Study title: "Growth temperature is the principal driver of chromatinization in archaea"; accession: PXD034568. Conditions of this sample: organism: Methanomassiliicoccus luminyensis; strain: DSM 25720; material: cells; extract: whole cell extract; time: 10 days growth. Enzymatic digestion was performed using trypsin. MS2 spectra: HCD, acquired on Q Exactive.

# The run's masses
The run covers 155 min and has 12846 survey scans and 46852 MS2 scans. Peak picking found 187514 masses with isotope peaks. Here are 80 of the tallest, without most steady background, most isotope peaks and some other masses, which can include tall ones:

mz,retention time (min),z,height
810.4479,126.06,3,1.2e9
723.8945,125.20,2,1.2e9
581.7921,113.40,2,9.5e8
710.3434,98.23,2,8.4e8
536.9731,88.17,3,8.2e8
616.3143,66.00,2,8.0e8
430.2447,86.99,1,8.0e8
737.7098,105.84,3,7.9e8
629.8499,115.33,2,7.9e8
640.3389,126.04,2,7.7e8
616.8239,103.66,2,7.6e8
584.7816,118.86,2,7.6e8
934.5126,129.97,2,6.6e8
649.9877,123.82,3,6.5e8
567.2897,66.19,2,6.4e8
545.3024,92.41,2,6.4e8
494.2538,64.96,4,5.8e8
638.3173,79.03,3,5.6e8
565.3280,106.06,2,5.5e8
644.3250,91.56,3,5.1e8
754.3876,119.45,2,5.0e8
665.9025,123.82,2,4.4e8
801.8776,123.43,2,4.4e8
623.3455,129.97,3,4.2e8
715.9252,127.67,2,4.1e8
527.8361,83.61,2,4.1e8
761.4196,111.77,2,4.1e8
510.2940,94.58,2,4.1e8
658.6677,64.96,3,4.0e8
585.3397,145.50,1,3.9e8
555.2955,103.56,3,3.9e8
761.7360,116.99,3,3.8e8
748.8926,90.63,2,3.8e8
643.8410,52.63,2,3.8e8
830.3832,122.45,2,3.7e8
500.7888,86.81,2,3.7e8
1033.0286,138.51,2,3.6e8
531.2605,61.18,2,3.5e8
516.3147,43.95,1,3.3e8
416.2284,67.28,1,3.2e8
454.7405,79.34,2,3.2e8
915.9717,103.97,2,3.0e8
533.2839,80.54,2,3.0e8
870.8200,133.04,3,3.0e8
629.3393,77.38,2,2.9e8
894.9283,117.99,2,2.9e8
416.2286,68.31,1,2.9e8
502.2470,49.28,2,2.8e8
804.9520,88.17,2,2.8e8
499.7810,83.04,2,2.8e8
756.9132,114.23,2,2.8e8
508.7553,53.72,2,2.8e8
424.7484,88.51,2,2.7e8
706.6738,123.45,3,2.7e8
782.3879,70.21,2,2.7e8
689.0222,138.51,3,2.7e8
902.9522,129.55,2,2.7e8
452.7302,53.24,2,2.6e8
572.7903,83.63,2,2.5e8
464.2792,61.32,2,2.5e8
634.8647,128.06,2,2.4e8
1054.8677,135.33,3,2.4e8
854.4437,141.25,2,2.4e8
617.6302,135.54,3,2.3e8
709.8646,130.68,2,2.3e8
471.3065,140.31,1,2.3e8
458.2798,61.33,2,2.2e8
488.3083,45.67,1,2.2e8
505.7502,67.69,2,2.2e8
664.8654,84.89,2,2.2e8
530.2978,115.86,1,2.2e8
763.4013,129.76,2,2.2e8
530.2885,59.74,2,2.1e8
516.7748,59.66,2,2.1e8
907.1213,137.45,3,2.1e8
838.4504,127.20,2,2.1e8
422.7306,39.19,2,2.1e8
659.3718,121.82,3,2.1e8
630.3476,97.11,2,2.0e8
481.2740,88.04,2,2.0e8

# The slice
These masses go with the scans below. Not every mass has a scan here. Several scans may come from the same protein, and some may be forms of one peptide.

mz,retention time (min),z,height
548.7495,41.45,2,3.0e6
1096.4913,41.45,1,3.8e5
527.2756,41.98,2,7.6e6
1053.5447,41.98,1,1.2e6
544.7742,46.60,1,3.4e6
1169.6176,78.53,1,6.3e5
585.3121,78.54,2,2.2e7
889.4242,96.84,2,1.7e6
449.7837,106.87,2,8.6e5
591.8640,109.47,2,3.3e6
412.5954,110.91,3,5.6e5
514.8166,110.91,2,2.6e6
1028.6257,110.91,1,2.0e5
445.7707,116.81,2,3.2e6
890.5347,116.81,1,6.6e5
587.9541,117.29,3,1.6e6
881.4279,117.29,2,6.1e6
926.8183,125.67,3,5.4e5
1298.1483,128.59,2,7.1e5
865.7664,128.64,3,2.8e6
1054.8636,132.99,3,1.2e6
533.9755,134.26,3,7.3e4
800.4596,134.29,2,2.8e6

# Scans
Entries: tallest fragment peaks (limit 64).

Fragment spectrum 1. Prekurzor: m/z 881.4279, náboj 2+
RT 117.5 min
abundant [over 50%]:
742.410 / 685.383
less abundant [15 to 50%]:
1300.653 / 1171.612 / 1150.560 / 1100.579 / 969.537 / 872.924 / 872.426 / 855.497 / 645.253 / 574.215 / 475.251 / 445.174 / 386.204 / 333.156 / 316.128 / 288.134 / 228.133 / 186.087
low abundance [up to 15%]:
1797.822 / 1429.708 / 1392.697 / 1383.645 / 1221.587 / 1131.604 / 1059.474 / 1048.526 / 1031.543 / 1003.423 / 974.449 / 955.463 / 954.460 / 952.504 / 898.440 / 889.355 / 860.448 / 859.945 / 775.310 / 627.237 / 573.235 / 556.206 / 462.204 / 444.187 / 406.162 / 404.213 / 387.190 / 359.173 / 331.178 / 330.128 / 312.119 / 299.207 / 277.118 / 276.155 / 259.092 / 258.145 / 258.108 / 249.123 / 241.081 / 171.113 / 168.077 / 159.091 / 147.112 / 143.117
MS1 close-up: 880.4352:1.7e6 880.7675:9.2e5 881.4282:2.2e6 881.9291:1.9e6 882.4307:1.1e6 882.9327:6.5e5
Assigned peaks: y1 +K 147.11 | y2 +E 276.16 | y3 +Q 404.21 | y4 +A 475.25 | y6 +PL 685.38 | y7 +G 742.41 | y8 +L 855.50 | y9 +N 969.54 | y10 +M 1100.58 | y11 +A 1171.61 | y12 +E 1300.65 | y13 +E 1429.71 | b2 +QG 186.09 | b3 +F 333.16 | b4 +E 462.20 | y2-H2O 258.15 | y3-H2O 386.20 | y3-NH3 387.19 | y9-NH3 952.50 | b2-H2O 168.08 | b3-NH3 316.13 | b4-H2O 444.19 | b4-NH3 445.17 | b5-H2O 573.24 | b5-NH3 574.22 | b6-NH3 645.25 | b7-H2O 775.31 | b8-H2O 889.36 | b9-NH3 1003.42 | p-H2O²⁺ 872.43 | p-NH3²⁺ 872.92 | internal LG-CO 143.12 | internal LG 171.11 | internal NL 228.13 | internal EE-H2O 241.08 | internal FE-CO 249.12 | internal QE 258.11 | internal EE 259.09 | internal FE 277.12 | internal EEA-H2O 312.12 | internal EEA 330.13 | internal MNL 359.17 | internal FEE 406.16
Suggested sequence: QGFEEAMNLGPLAQEK
Match probability: 0.99
From: Elongation factor 2 (fusA, A0A8J8TED6, Candidatus Methanomassiliicoccus)

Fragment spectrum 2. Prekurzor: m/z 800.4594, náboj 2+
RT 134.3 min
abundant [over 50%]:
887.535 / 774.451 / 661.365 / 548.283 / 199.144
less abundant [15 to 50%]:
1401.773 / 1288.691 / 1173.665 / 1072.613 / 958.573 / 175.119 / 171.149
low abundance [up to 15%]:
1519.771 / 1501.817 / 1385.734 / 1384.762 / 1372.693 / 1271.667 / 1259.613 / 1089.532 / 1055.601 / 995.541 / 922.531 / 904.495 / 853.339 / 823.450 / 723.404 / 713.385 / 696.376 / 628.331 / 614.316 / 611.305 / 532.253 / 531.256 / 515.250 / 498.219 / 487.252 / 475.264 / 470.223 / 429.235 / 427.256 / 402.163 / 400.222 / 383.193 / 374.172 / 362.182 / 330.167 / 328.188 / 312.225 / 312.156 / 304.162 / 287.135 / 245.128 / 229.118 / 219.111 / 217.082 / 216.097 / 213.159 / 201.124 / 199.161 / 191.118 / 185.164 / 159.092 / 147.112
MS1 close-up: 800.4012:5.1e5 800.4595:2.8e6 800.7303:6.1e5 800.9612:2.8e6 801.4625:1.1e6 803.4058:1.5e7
Assigned peaks: y1 +R 175.12 | y2 +E 304.16 | y4 +PF 548.28 | y5 +L 661.37 | y6 +L 774.45 | y7 +L 887.54 | y8 +A 958.57 | y9 +N 1072.61 | y10 +T 1173.67 | y11 +D 1288.69 | y12 +L 1401.77 | b2 +VV 199.14 | b3 +L 312.23 | b4 +D 427.26 | b7 +TNA 713.39 | y2-NH3 287.14 | y4-NH3 531.26 | y11-NH3 1271.67 | b9-NH3 922.53 | a2 171.15 | internal VL-CO 185.16 | internal LD-CO 201.12 | internal VL 213.16 | internal TN 216.10 | internal DT 217.08 | internal LD 229.12 | internal PF 245.13 | internal LDT-H2O 312.16 | internal VLD 328.19 | internal LDT 330.17 | internal PFE 374.17 | internal TNAL 400.22 | internal DTNA 402.16 | internal VLDT 429.24 | internal LPFE 487.25
Suggested sequence: VVLDTNALLLPFER
Match probability: 0.99
From: VapC9 PIN-like domain-containing protein (MMINT_18130, R9T849, Methanomassiliicoccus intestinalis)

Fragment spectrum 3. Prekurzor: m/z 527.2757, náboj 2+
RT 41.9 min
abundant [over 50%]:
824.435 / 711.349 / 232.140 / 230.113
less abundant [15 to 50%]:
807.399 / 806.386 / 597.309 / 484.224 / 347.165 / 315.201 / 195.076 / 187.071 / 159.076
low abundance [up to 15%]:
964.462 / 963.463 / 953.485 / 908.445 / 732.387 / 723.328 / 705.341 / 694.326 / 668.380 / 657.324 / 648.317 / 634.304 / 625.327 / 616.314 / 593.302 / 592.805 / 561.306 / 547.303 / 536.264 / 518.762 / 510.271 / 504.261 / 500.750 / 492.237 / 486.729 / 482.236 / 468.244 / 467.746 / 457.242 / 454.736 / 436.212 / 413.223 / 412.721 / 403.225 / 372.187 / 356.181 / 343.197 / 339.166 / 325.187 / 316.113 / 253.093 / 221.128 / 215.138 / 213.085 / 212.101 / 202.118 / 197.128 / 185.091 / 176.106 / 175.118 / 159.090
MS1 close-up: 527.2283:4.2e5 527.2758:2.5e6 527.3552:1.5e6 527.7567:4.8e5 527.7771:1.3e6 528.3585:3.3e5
Assigned peaks: y1 +R 175.12 | y2 +G 232.14 | y3 +D 347.17 | y4 +H 484.22 | y5 +L 597.31 | y6 +N 711.35 | y6²⁺ 356.18 | y7 +L 824.44 | y7²⁺ 412.72 | b2 +TQ 230.11 | b3 +L 343.20 | b4 +N 457.24 | y6-NH3 694.33 | y8-H2O²⁺ 467.75 | b2-H2O 212.10 | b2-NH3 213.09 | b3-H2O 325.19 | a2 202.12 | a3 315.20 | p-NH3²⁺ 518.76 | internal HD 253.09
Suggested sequence: TQLNLHDGR
Match probability: 0.99
From: Small ribosomal subunit protein eS4 (rps4e, R9T856, Methanomassiliicoccus intestinalis)

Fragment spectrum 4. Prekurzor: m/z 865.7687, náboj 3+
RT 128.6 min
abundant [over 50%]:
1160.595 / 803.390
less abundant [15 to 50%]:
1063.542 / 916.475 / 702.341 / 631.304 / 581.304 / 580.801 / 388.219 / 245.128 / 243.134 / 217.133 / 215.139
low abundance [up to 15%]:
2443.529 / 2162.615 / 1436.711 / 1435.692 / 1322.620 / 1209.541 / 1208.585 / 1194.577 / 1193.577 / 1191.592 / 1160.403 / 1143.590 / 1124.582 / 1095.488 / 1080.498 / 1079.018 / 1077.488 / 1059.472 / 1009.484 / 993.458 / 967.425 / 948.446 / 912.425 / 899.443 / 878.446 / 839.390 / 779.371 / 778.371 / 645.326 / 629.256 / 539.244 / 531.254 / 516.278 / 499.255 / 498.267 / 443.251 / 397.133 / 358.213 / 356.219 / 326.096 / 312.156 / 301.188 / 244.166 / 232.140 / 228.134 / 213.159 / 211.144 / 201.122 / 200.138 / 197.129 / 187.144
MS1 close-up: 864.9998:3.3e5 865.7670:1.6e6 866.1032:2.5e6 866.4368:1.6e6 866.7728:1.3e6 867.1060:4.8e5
Assigned peaks: -
Suggested sequence: not identified

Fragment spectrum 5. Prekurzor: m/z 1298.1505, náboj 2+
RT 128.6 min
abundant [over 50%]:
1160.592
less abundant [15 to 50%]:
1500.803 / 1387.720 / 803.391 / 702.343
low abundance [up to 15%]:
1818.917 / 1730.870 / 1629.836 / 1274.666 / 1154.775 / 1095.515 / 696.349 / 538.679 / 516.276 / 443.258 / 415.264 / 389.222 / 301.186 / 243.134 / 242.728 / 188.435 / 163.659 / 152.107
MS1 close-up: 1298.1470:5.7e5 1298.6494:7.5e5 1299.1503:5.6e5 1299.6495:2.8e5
Assigned peaks: -
Suggested sequence: unidentified

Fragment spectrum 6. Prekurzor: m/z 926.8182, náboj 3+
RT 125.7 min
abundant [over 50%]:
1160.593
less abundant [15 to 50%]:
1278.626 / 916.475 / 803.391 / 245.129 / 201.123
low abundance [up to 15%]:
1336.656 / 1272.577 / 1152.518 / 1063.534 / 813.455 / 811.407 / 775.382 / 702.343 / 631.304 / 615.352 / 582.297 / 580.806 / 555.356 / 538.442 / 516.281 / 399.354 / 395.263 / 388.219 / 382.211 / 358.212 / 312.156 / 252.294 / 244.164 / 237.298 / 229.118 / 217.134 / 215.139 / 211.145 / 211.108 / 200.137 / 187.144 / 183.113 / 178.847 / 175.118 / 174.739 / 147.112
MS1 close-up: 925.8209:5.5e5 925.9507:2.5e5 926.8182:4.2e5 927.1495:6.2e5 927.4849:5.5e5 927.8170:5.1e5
Assigned peaks: -
Suggested sequence: unknown

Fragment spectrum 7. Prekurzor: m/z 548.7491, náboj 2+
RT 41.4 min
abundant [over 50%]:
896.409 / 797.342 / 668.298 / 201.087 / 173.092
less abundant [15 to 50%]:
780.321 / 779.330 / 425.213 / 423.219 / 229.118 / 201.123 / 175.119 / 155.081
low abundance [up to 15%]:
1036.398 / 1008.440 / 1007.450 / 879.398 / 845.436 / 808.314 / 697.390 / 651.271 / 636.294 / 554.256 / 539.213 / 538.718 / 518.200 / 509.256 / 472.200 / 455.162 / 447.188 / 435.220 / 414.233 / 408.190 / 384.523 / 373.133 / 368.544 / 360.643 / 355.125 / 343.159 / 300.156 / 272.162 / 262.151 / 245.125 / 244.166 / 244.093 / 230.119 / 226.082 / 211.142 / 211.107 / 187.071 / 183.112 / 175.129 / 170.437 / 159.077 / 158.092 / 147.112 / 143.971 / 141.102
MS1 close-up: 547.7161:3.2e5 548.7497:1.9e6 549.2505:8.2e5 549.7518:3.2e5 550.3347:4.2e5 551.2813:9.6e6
Assigned peaks: y1 +R 175.12 | y2 +S 262.15 | y3 +Y 425.21 | y4 +E 554.26 | y5 +N 668.30 | y6 +E 797.34 | y7 +V 896.41 | b2 +AE 201.09 | b3 +V 300.16 | y1-NH3 158.09 | y2-NH3 245.13 | y3-NH3 408.19 | y5-NH3 651.27 | y6-H2O 779.33 | y6-NH3 780.32 | y8-H2O 1007.45 | a2 173.09 | a3 272.16 | internal EV-CO 201.12 | internal EV-H2O 211.11 | internal EN-H2O 226.08 | internal EV 229.12 | internal EN 244.09 | internal VEN 343.16 | internal ENE-H2O 355.13 | internal ENE 373.13 | internal EVEN 472.20
Suggested sequence: AEVENEYSR
Match probability: 0.99
From: [NiFe] hydrogenase metallocenter assembly protein HypD (MMALV_11490, M9SK97, Methanomethylophilus alvi)

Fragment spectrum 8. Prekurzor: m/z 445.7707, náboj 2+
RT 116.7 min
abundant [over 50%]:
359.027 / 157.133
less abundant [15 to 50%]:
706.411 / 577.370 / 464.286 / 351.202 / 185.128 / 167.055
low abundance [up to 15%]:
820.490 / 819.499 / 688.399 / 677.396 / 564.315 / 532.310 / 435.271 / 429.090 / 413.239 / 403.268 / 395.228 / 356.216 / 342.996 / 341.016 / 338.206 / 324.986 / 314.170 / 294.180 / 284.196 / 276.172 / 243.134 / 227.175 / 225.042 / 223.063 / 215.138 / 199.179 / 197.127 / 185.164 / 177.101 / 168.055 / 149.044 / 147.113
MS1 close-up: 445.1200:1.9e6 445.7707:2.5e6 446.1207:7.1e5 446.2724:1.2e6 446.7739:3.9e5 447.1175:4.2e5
Assigned peaks: y1 +K 147.11 | y2 +F 294.18 | y3 +G 351.20 | y4 +L 464.29 | y5 +L 577.37 | y6 +E 706.41 | y7 +L 819.50 | b2 +AL 185.13 | b3 +E 314.17 | y2-H2O 276.17 | y6-H2O 688.40 | a2 157.13 | internal LL-CO 199.18 | internal LE-CO 215.14 | internal LL 227.18 | internal LE 243.13 | internal LLG 284.20 | internal LEL-H2O 338.21 | internal LEL 356.22 | internal ELLG 413.24
Suggested sequence: ALELLGFK
Match probability: 0.99
From: Phosphoribosylformylglycinamidine synthase subunit PurS (purS, R9TBQ2, Methanomassiliicoccus intestinalis)

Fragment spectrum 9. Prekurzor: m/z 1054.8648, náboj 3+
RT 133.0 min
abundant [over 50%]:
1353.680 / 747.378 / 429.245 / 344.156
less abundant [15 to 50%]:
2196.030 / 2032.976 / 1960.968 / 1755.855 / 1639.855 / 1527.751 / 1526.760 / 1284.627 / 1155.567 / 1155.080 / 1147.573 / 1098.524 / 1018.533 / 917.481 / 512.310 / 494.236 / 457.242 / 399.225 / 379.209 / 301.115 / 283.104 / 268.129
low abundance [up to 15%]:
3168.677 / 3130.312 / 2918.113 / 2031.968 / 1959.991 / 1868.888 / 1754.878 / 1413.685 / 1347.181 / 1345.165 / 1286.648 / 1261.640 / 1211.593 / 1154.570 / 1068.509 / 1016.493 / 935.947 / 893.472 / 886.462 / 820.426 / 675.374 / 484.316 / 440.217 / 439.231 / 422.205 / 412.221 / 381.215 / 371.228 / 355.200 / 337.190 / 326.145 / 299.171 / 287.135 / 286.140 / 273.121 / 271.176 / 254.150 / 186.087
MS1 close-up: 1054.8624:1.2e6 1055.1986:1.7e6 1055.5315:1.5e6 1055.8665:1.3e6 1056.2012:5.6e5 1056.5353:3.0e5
Assigned peaks: y13 1526.76 | y14 +I 1639.86 | y14²⁺ 820.43 | y15 +D 1754.88 | y17 +NY 2031.97 | y17²⁺ 1016.49 | b3 +GLD 286.14 | b4 +I 399.23 | b3-H2O 268.13 | b4-H2O 381.22 | a4 371.23 | y13+i 1527.75 | y17+i 2032.98
Suggested sequence: GLDIEGVVM(ox)VVNYDIPDSPETYVHRIGR via the M+3 peak
Match probability: 0.60
From: Cold-shock DEAD-box protein A (MMINT_08320, R9T6J2, Methanomassiliicoccus intestinalis), if the peptide is right

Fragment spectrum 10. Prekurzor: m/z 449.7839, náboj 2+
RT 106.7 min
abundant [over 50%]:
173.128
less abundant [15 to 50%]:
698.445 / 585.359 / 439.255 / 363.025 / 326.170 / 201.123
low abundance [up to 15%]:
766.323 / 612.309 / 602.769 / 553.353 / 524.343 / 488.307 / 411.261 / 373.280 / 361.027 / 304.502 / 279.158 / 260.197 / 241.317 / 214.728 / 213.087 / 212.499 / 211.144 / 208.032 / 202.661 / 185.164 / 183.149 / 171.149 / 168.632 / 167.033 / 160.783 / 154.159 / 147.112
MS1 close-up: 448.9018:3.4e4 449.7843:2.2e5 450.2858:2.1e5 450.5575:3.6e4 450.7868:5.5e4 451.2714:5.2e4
Assigned peaks: y1 +K 147.11 | y2 +I 260.20 | y3 +L 373.28 | y6 +PDL 698.45 | b2 +LS 201.12 | a2 173.13 | internal PD 213.09 | internal PDL 326.17 | internal PDLL 439.26
Suggested sequence: LSPDLLIK
Match probability: 0.40
From: ABC2-1 family ABC transporter permease (CPM_1828, A0A1N5WLD8, Cuniculiplasma divulgatum), if the peptide is right

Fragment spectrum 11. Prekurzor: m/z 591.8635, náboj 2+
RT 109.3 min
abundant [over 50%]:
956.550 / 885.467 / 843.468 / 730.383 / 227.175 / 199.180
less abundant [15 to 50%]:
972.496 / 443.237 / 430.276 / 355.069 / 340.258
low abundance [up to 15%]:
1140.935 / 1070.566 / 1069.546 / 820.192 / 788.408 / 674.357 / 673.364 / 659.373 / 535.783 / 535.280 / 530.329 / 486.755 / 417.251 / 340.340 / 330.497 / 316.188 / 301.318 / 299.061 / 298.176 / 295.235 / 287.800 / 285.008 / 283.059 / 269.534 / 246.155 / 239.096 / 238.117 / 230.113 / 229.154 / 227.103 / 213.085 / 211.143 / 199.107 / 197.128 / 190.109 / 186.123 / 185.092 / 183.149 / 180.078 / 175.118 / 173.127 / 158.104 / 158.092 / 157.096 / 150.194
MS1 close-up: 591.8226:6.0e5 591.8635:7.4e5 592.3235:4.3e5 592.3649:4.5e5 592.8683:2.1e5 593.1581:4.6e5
Assigned peaks: y1 +R 175.12 | y2 +A 246.16 | y4 +AI 430.28 | y6 +NE 673.36 | y7 +G 730.38 | y8 +L 843.47 | y9 +L 956.55 | b2 +IL 227.18 | b3 +L 340.26 | y1-NH3 158.09 | a2 199.18
Suggested sequence: ILLLGNEAIAR
Match probability: 0.99
From: Indolepyruvate oxidoreductase subunit IorA (MMINT_12480, R9TAY6, Methanomassiliicoccus intestinalis)

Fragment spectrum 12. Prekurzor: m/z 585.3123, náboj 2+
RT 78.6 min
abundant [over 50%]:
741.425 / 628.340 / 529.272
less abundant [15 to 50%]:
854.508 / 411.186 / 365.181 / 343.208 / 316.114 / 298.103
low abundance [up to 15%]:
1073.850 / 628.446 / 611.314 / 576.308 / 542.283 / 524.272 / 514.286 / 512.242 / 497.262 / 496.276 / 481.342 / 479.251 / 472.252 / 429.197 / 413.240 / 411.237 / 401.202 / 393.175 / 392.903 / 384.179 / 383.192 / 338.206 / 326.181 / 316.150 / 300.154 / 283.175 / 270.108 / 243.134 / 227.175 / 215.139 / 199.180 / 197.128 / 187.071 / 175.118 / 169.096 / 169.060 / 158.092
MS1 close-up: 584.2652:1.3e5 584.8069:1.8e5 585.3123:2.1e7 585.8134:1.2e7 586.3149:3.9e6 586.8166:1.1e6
Assigned peaks: y1 +R 175.12 | y3 +PA 343.21 | y4 +E 472.25 | y5 +G 529.27 | y6 +V 628.34 | y7 +L 741.43 | y8 +L 854.51 | b2 +EG 187.07 | b3 +E 316.11 | b4 +L 429.20 | b5 +L 542.28 | y1-NH3 158.09 | y3-NH3 326.18 | y5-NH3 512.24 | y6-NH3 611.31 | b2-H2O 169.06 | b3-H2O 298.10 | b4-H2O 411.19 | b5-H2O 524.27 | a4 401.20 | a5 514.29 | p-H2O²⁺ 576.31 | internal PA 169.10 | internal LL-CO 199.18 | internal EL-CO 215.14 | internal LL 227.18 | internal EL 243.13 | internal GEL 300.15 | internal VGEP 383.19 | internal GELL 413.24
Suggested sequence: EGELLVGEPAR
Match probability: 0.99
From: Chaperone protein DnaK (dnaK, R9TBL4, Methanomassiliicoccus intestinalis)

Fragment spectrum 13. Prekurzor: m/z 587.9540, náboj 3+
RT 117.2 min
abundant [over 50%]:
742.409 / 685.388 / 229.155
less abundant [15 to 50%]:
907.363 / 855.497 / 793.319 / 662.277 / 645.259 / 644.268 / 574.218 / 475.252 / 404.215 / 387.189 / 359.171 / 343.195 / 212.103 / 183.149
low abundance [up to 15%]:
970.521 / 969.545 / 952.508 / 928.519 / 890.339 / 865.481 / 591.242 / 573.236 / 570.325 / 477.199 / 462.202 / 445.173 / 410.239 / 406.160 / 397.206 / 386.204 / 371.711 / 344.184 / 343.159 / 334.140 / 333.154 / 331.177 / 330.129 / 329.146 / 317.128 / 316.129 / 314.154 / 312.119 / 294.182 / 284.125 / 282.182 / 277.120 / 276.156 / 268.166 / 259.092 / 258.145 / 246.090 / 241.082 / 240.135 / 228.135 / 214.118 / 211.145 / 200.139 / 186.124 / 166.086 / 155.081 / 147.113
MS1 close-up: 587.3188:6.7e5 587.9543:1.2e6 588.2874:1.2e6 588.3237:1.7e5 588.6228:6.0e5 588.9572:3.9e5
The same neutral mass as scan 1, at another charge and at about the same time. Recurring here: scan 1's y1, y2, y3, y4, y6, y7, y8 and y9.
Assigned peaks: y1 +K 147.11 | y2 +E 276.16 | y3 +Q 404.22 | y4 +A 475.25 | y6 +PL 685.39 | y6²⁺ 343.20 | y7 +G 742.41 | y7²⁺ 371.71 | y8 +L 855.50 | y9 +N 969.55 | b3 +QGF 333.15 | b4 +E 462.20 | b5 +E 591.24 | b6 +A 662.28 | b7 +M 793.32 | b8 +N 907.36 | y2-H2O 258.15 | y3-H2O 386.20 | y3-NH3 387.19 | y5-H2O 570.33 | y9-NH3 952.51 | b3-NH3 316.13 | b4-NH3 445.17 | b5-H2O 573.24 | b5-NH3 574.22 | b6-H2O 644.27 | b6-NH3 645.26 | b8-NH3 890.34 | internal GP 155.08 | internal PL-CO 183.15 | internal NL-CO 200.14 | internal PL 211.15 | internal NL 228.14 | internal EE-H2O 241.08 | internal MN 246.09 | internal EE 259.09 | internal LGP 268.17 | internal FE 277.12 | internal PLA 282.18 | internal EEA-H2O 312.12 | internal AMN 317.13 | internal AQE 329.15 | internal EEA 330.13 | internal GFE 334.14 | internal FEE 406.16 | internal PLAQ 410.24 | internal FEEA 477.20
Suggested sequence: QGFEEAMNLGPLAQEK
Match probability: 0.99
From: Elongation factor 2 (fusA, A0A8J8TED6, Candidatus Methanomassiliicoccus)

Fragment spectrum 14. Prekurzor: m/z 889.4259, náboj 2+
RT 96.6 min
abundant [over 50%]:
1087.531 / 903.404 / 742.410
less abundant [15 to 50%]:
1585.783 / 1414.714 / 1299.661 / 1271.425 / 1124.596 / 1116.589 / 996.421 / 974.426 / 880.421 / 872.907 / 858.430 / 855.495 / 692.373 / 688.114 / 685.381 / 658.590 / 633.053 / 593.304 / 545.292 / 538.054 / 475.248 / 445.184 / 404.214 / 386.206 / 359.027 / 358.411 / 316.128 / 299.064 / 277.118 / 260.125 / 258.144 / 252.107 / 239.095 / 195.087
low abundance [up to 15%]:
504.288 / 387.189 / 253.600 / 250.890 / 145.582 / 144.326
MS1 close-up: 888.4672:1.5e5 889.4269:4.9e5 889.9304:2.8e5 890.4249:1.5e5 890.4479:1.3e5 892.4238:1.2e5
Compared with scan 1, the neutral mass is about 16.00 Da heavier. The peaks in common include scan 1's y3, y4, y6, y7 and y8. Moved by the same mass: scan 1's y10 to 1116.59.
Assigned peaks: y3 +QEK 404.21 | y4 +A 475.25 | y6 +PL 685.38 | y7 +G 742.41 | y8 +L 855.50 | y10 +M(ox)N 1116.59 | y2-H2O 258.14 | y3-H2O 386.21 | y3-NH3 387.19 | y15-CH4SO 1585.78 | b3-NH3 316.13 | p-H2O²⁺ 880.42
Suggested sequence: QGFEEAM(ox)NLGPLAQEK
Match probability: 0.90
From: Elongation factor 2 (fusA, A0A8J8TED6, Candidatus Methanomassiliicoccus)

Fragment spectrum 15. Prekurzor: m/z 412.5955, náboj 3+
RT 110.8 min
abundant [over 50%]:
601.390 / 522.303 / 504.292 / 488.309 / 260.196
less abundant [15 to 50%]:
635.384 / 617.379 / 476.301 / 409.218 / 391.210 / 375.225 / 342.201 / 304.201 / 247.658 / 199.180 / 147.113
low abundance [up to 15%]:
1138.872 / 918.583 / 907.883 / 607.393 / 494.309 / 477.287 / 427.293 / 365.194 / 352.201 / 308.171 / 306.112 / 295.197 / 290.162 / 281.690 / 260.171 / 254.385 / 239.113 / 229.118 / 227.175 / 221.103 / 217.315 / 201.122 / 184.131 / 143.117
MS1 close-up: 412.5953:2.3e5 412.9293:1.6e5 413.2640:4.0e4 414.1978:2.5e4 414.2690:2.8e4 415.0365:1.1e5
Assigned peaks: y1 +K 147.11 | y2 +I 260.20 | y3 +D 375.23 | y4 +L 488.31 | y5 +L 601.39 | b3 +GLH 308.17 | b4 +T 409.22 | b5 +L 522.30 | b6 +I 635.38 | b3-H2O 290.16 | b4-H2O 391.21 | b5-H2O 504.29 | b6-H2O 617.38 | a2 143.12 | a5 494.31 | a6 607.39 | internal LI-CO 199.18 | internal LD-CO 201.12 | internal HT-H2O 221.10 | internal LI 227.18 | internal LD 229.12 | internal HT 239.11 | internal LLD 342.20
Suggested sequence: GLHTLILLDIK
Match probability: 0.99
From: Diphthine synthase (dphB, R9TAP9, Methanomassiliicoccus intestinalis)

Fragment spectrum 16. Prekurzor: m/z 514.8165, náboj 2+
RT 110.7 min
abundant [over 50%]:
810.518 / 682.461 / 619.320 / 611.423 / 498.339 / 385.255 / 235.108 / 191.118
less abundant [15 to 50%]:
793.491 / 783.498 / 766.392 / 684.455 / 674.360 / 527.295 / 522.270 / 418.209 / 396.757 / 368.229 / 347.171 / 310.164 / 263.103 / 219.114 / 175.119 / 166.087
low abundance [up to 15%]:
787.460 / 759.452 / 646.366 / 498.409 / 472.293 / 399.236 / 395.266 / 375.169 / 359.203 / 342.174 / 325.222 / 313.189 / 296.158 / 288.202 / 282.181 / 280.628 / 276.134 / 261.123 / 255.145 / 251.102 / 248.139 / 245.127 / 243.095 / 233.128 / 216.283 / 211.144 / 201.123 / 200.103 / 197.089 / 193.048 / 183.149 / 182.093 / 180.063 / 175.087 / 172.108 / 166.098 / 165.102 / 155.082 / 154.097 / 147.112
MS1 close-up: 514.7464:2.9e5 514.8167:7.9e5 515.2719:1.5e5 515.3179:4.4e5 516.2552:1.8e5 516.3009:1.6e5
Assigned peaks: y1 +R 175.12 | y2 +I 288.20 | y3 +P 385.26 | y4 +L 498.34 | y5 +I 611.42 | y6 +A 682.46 | y7 +Q 810.52 | b2 +AF 219.11 | b3 +Q 347.17 | b4 +A 418.21 | y3-NH3 368.23 | y7-NH3 793.49 | a2 191.12 | internal QA-CO 172.11 | internal LP-CO 183.15 | internal QA 200.10 | internal LP 211.14 | internal FQ-CO 248.14 | internal FQ 276.13 | internal QAI 313.19 | internal AILP 395.27
Suggested sequence: AFQAILPIR
Match probability: 0.99
From: DNA gyrase subunit B (gyrB, M9SLU8, Methanomethylophilus alvi)

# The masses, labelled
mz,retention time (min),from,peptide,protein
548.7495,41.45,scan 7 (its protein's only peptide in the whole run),AEVENEYSR,[NiFe] hydrogenase metallocenter assembly protein HypD (M9SK97) (rests on one peptide)
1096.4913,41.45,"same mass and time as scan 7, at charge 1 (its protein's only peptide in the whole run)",AEVENEYSR,[NiFe] hydrogenase metallocenter assembly protein HypD (M9SK97) (rests on one peptide)
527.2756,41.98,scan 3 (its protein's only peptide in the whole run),TQLNLHDGR,rps4e (rests on one peptide)
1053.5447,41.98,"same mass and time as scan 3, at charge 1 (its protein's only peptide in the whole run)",TQLNLHDGR,rps4e (rests on one peptide)
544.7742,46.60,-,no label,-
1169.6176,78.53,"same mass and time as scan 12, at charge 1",EGELLVGEPAR,dnaK
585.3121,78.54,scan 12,EGELLVGEPAR,dnaK
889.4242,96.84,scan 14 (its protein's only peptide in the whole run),QGFEEAM(ox)NLGPLAQEK,fusA (rests on one peptide)
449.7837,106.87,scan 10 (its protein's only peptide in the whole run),LSPDLLIK (only a guess),"ABC2-1 family ABC transporter permease (A0A1N5WLD8), if the peptide is right (rests on one peptide)"
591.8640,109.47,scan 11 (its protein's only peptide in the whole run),ILLLGNEAIAR,Indolepyruvate oxidoreductase subunit IorA (R9TAY6) (rests on one peptide)
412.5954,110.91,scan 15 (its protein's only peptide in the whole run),GLHTLILLDIK,dphB (rests on one peptide)
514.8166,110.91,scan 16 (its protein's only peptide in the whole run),AFQAILPIR,gyrB (rests on one peptide)
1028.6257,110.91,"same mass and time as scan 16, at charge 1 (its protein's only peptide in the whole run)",AFQAILPIR,gyrB (rests on one peptide)
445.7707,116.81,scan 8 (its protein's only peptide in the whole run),ALELLGFK,purS (rests on one peptide)
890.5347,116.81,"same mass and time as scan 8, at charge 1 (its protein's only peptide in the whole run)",ALELLGFK,purS (rests on one peptide)
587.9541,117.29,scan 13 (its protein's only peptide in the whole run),QGFEEAMNLGPLAQEK,fusA (rests on one peptide)
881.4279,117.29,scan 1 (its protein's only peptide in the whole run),QGFEEAMNLGPLAQEK,fusA (rests on one peptide)
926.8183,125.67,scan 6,no label,-
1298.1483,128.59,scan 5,no label,-
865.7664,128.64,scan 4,no label,-
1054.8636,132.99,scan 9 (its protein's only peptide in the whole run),GLDIEGVVM(ox)VVNYDIPDSPETYVHRIGR via the M+3 peak (uncertain),"Cold-shock DEAD-box protein A (R9T6J2), if the peptide is right (rests on one peptide)"
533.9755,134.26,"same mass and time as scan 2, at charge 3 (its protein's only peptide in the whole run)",VVLDTNALLLPFER,VapC9 PIN-like domain-containing protein (R9T849) (rests on one peptide)
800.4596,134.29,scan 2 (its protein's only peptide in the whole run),VVLDTNALLLPFER,VapC9 PIN-like domain-containing protein (R9T849) (rests on one peptide)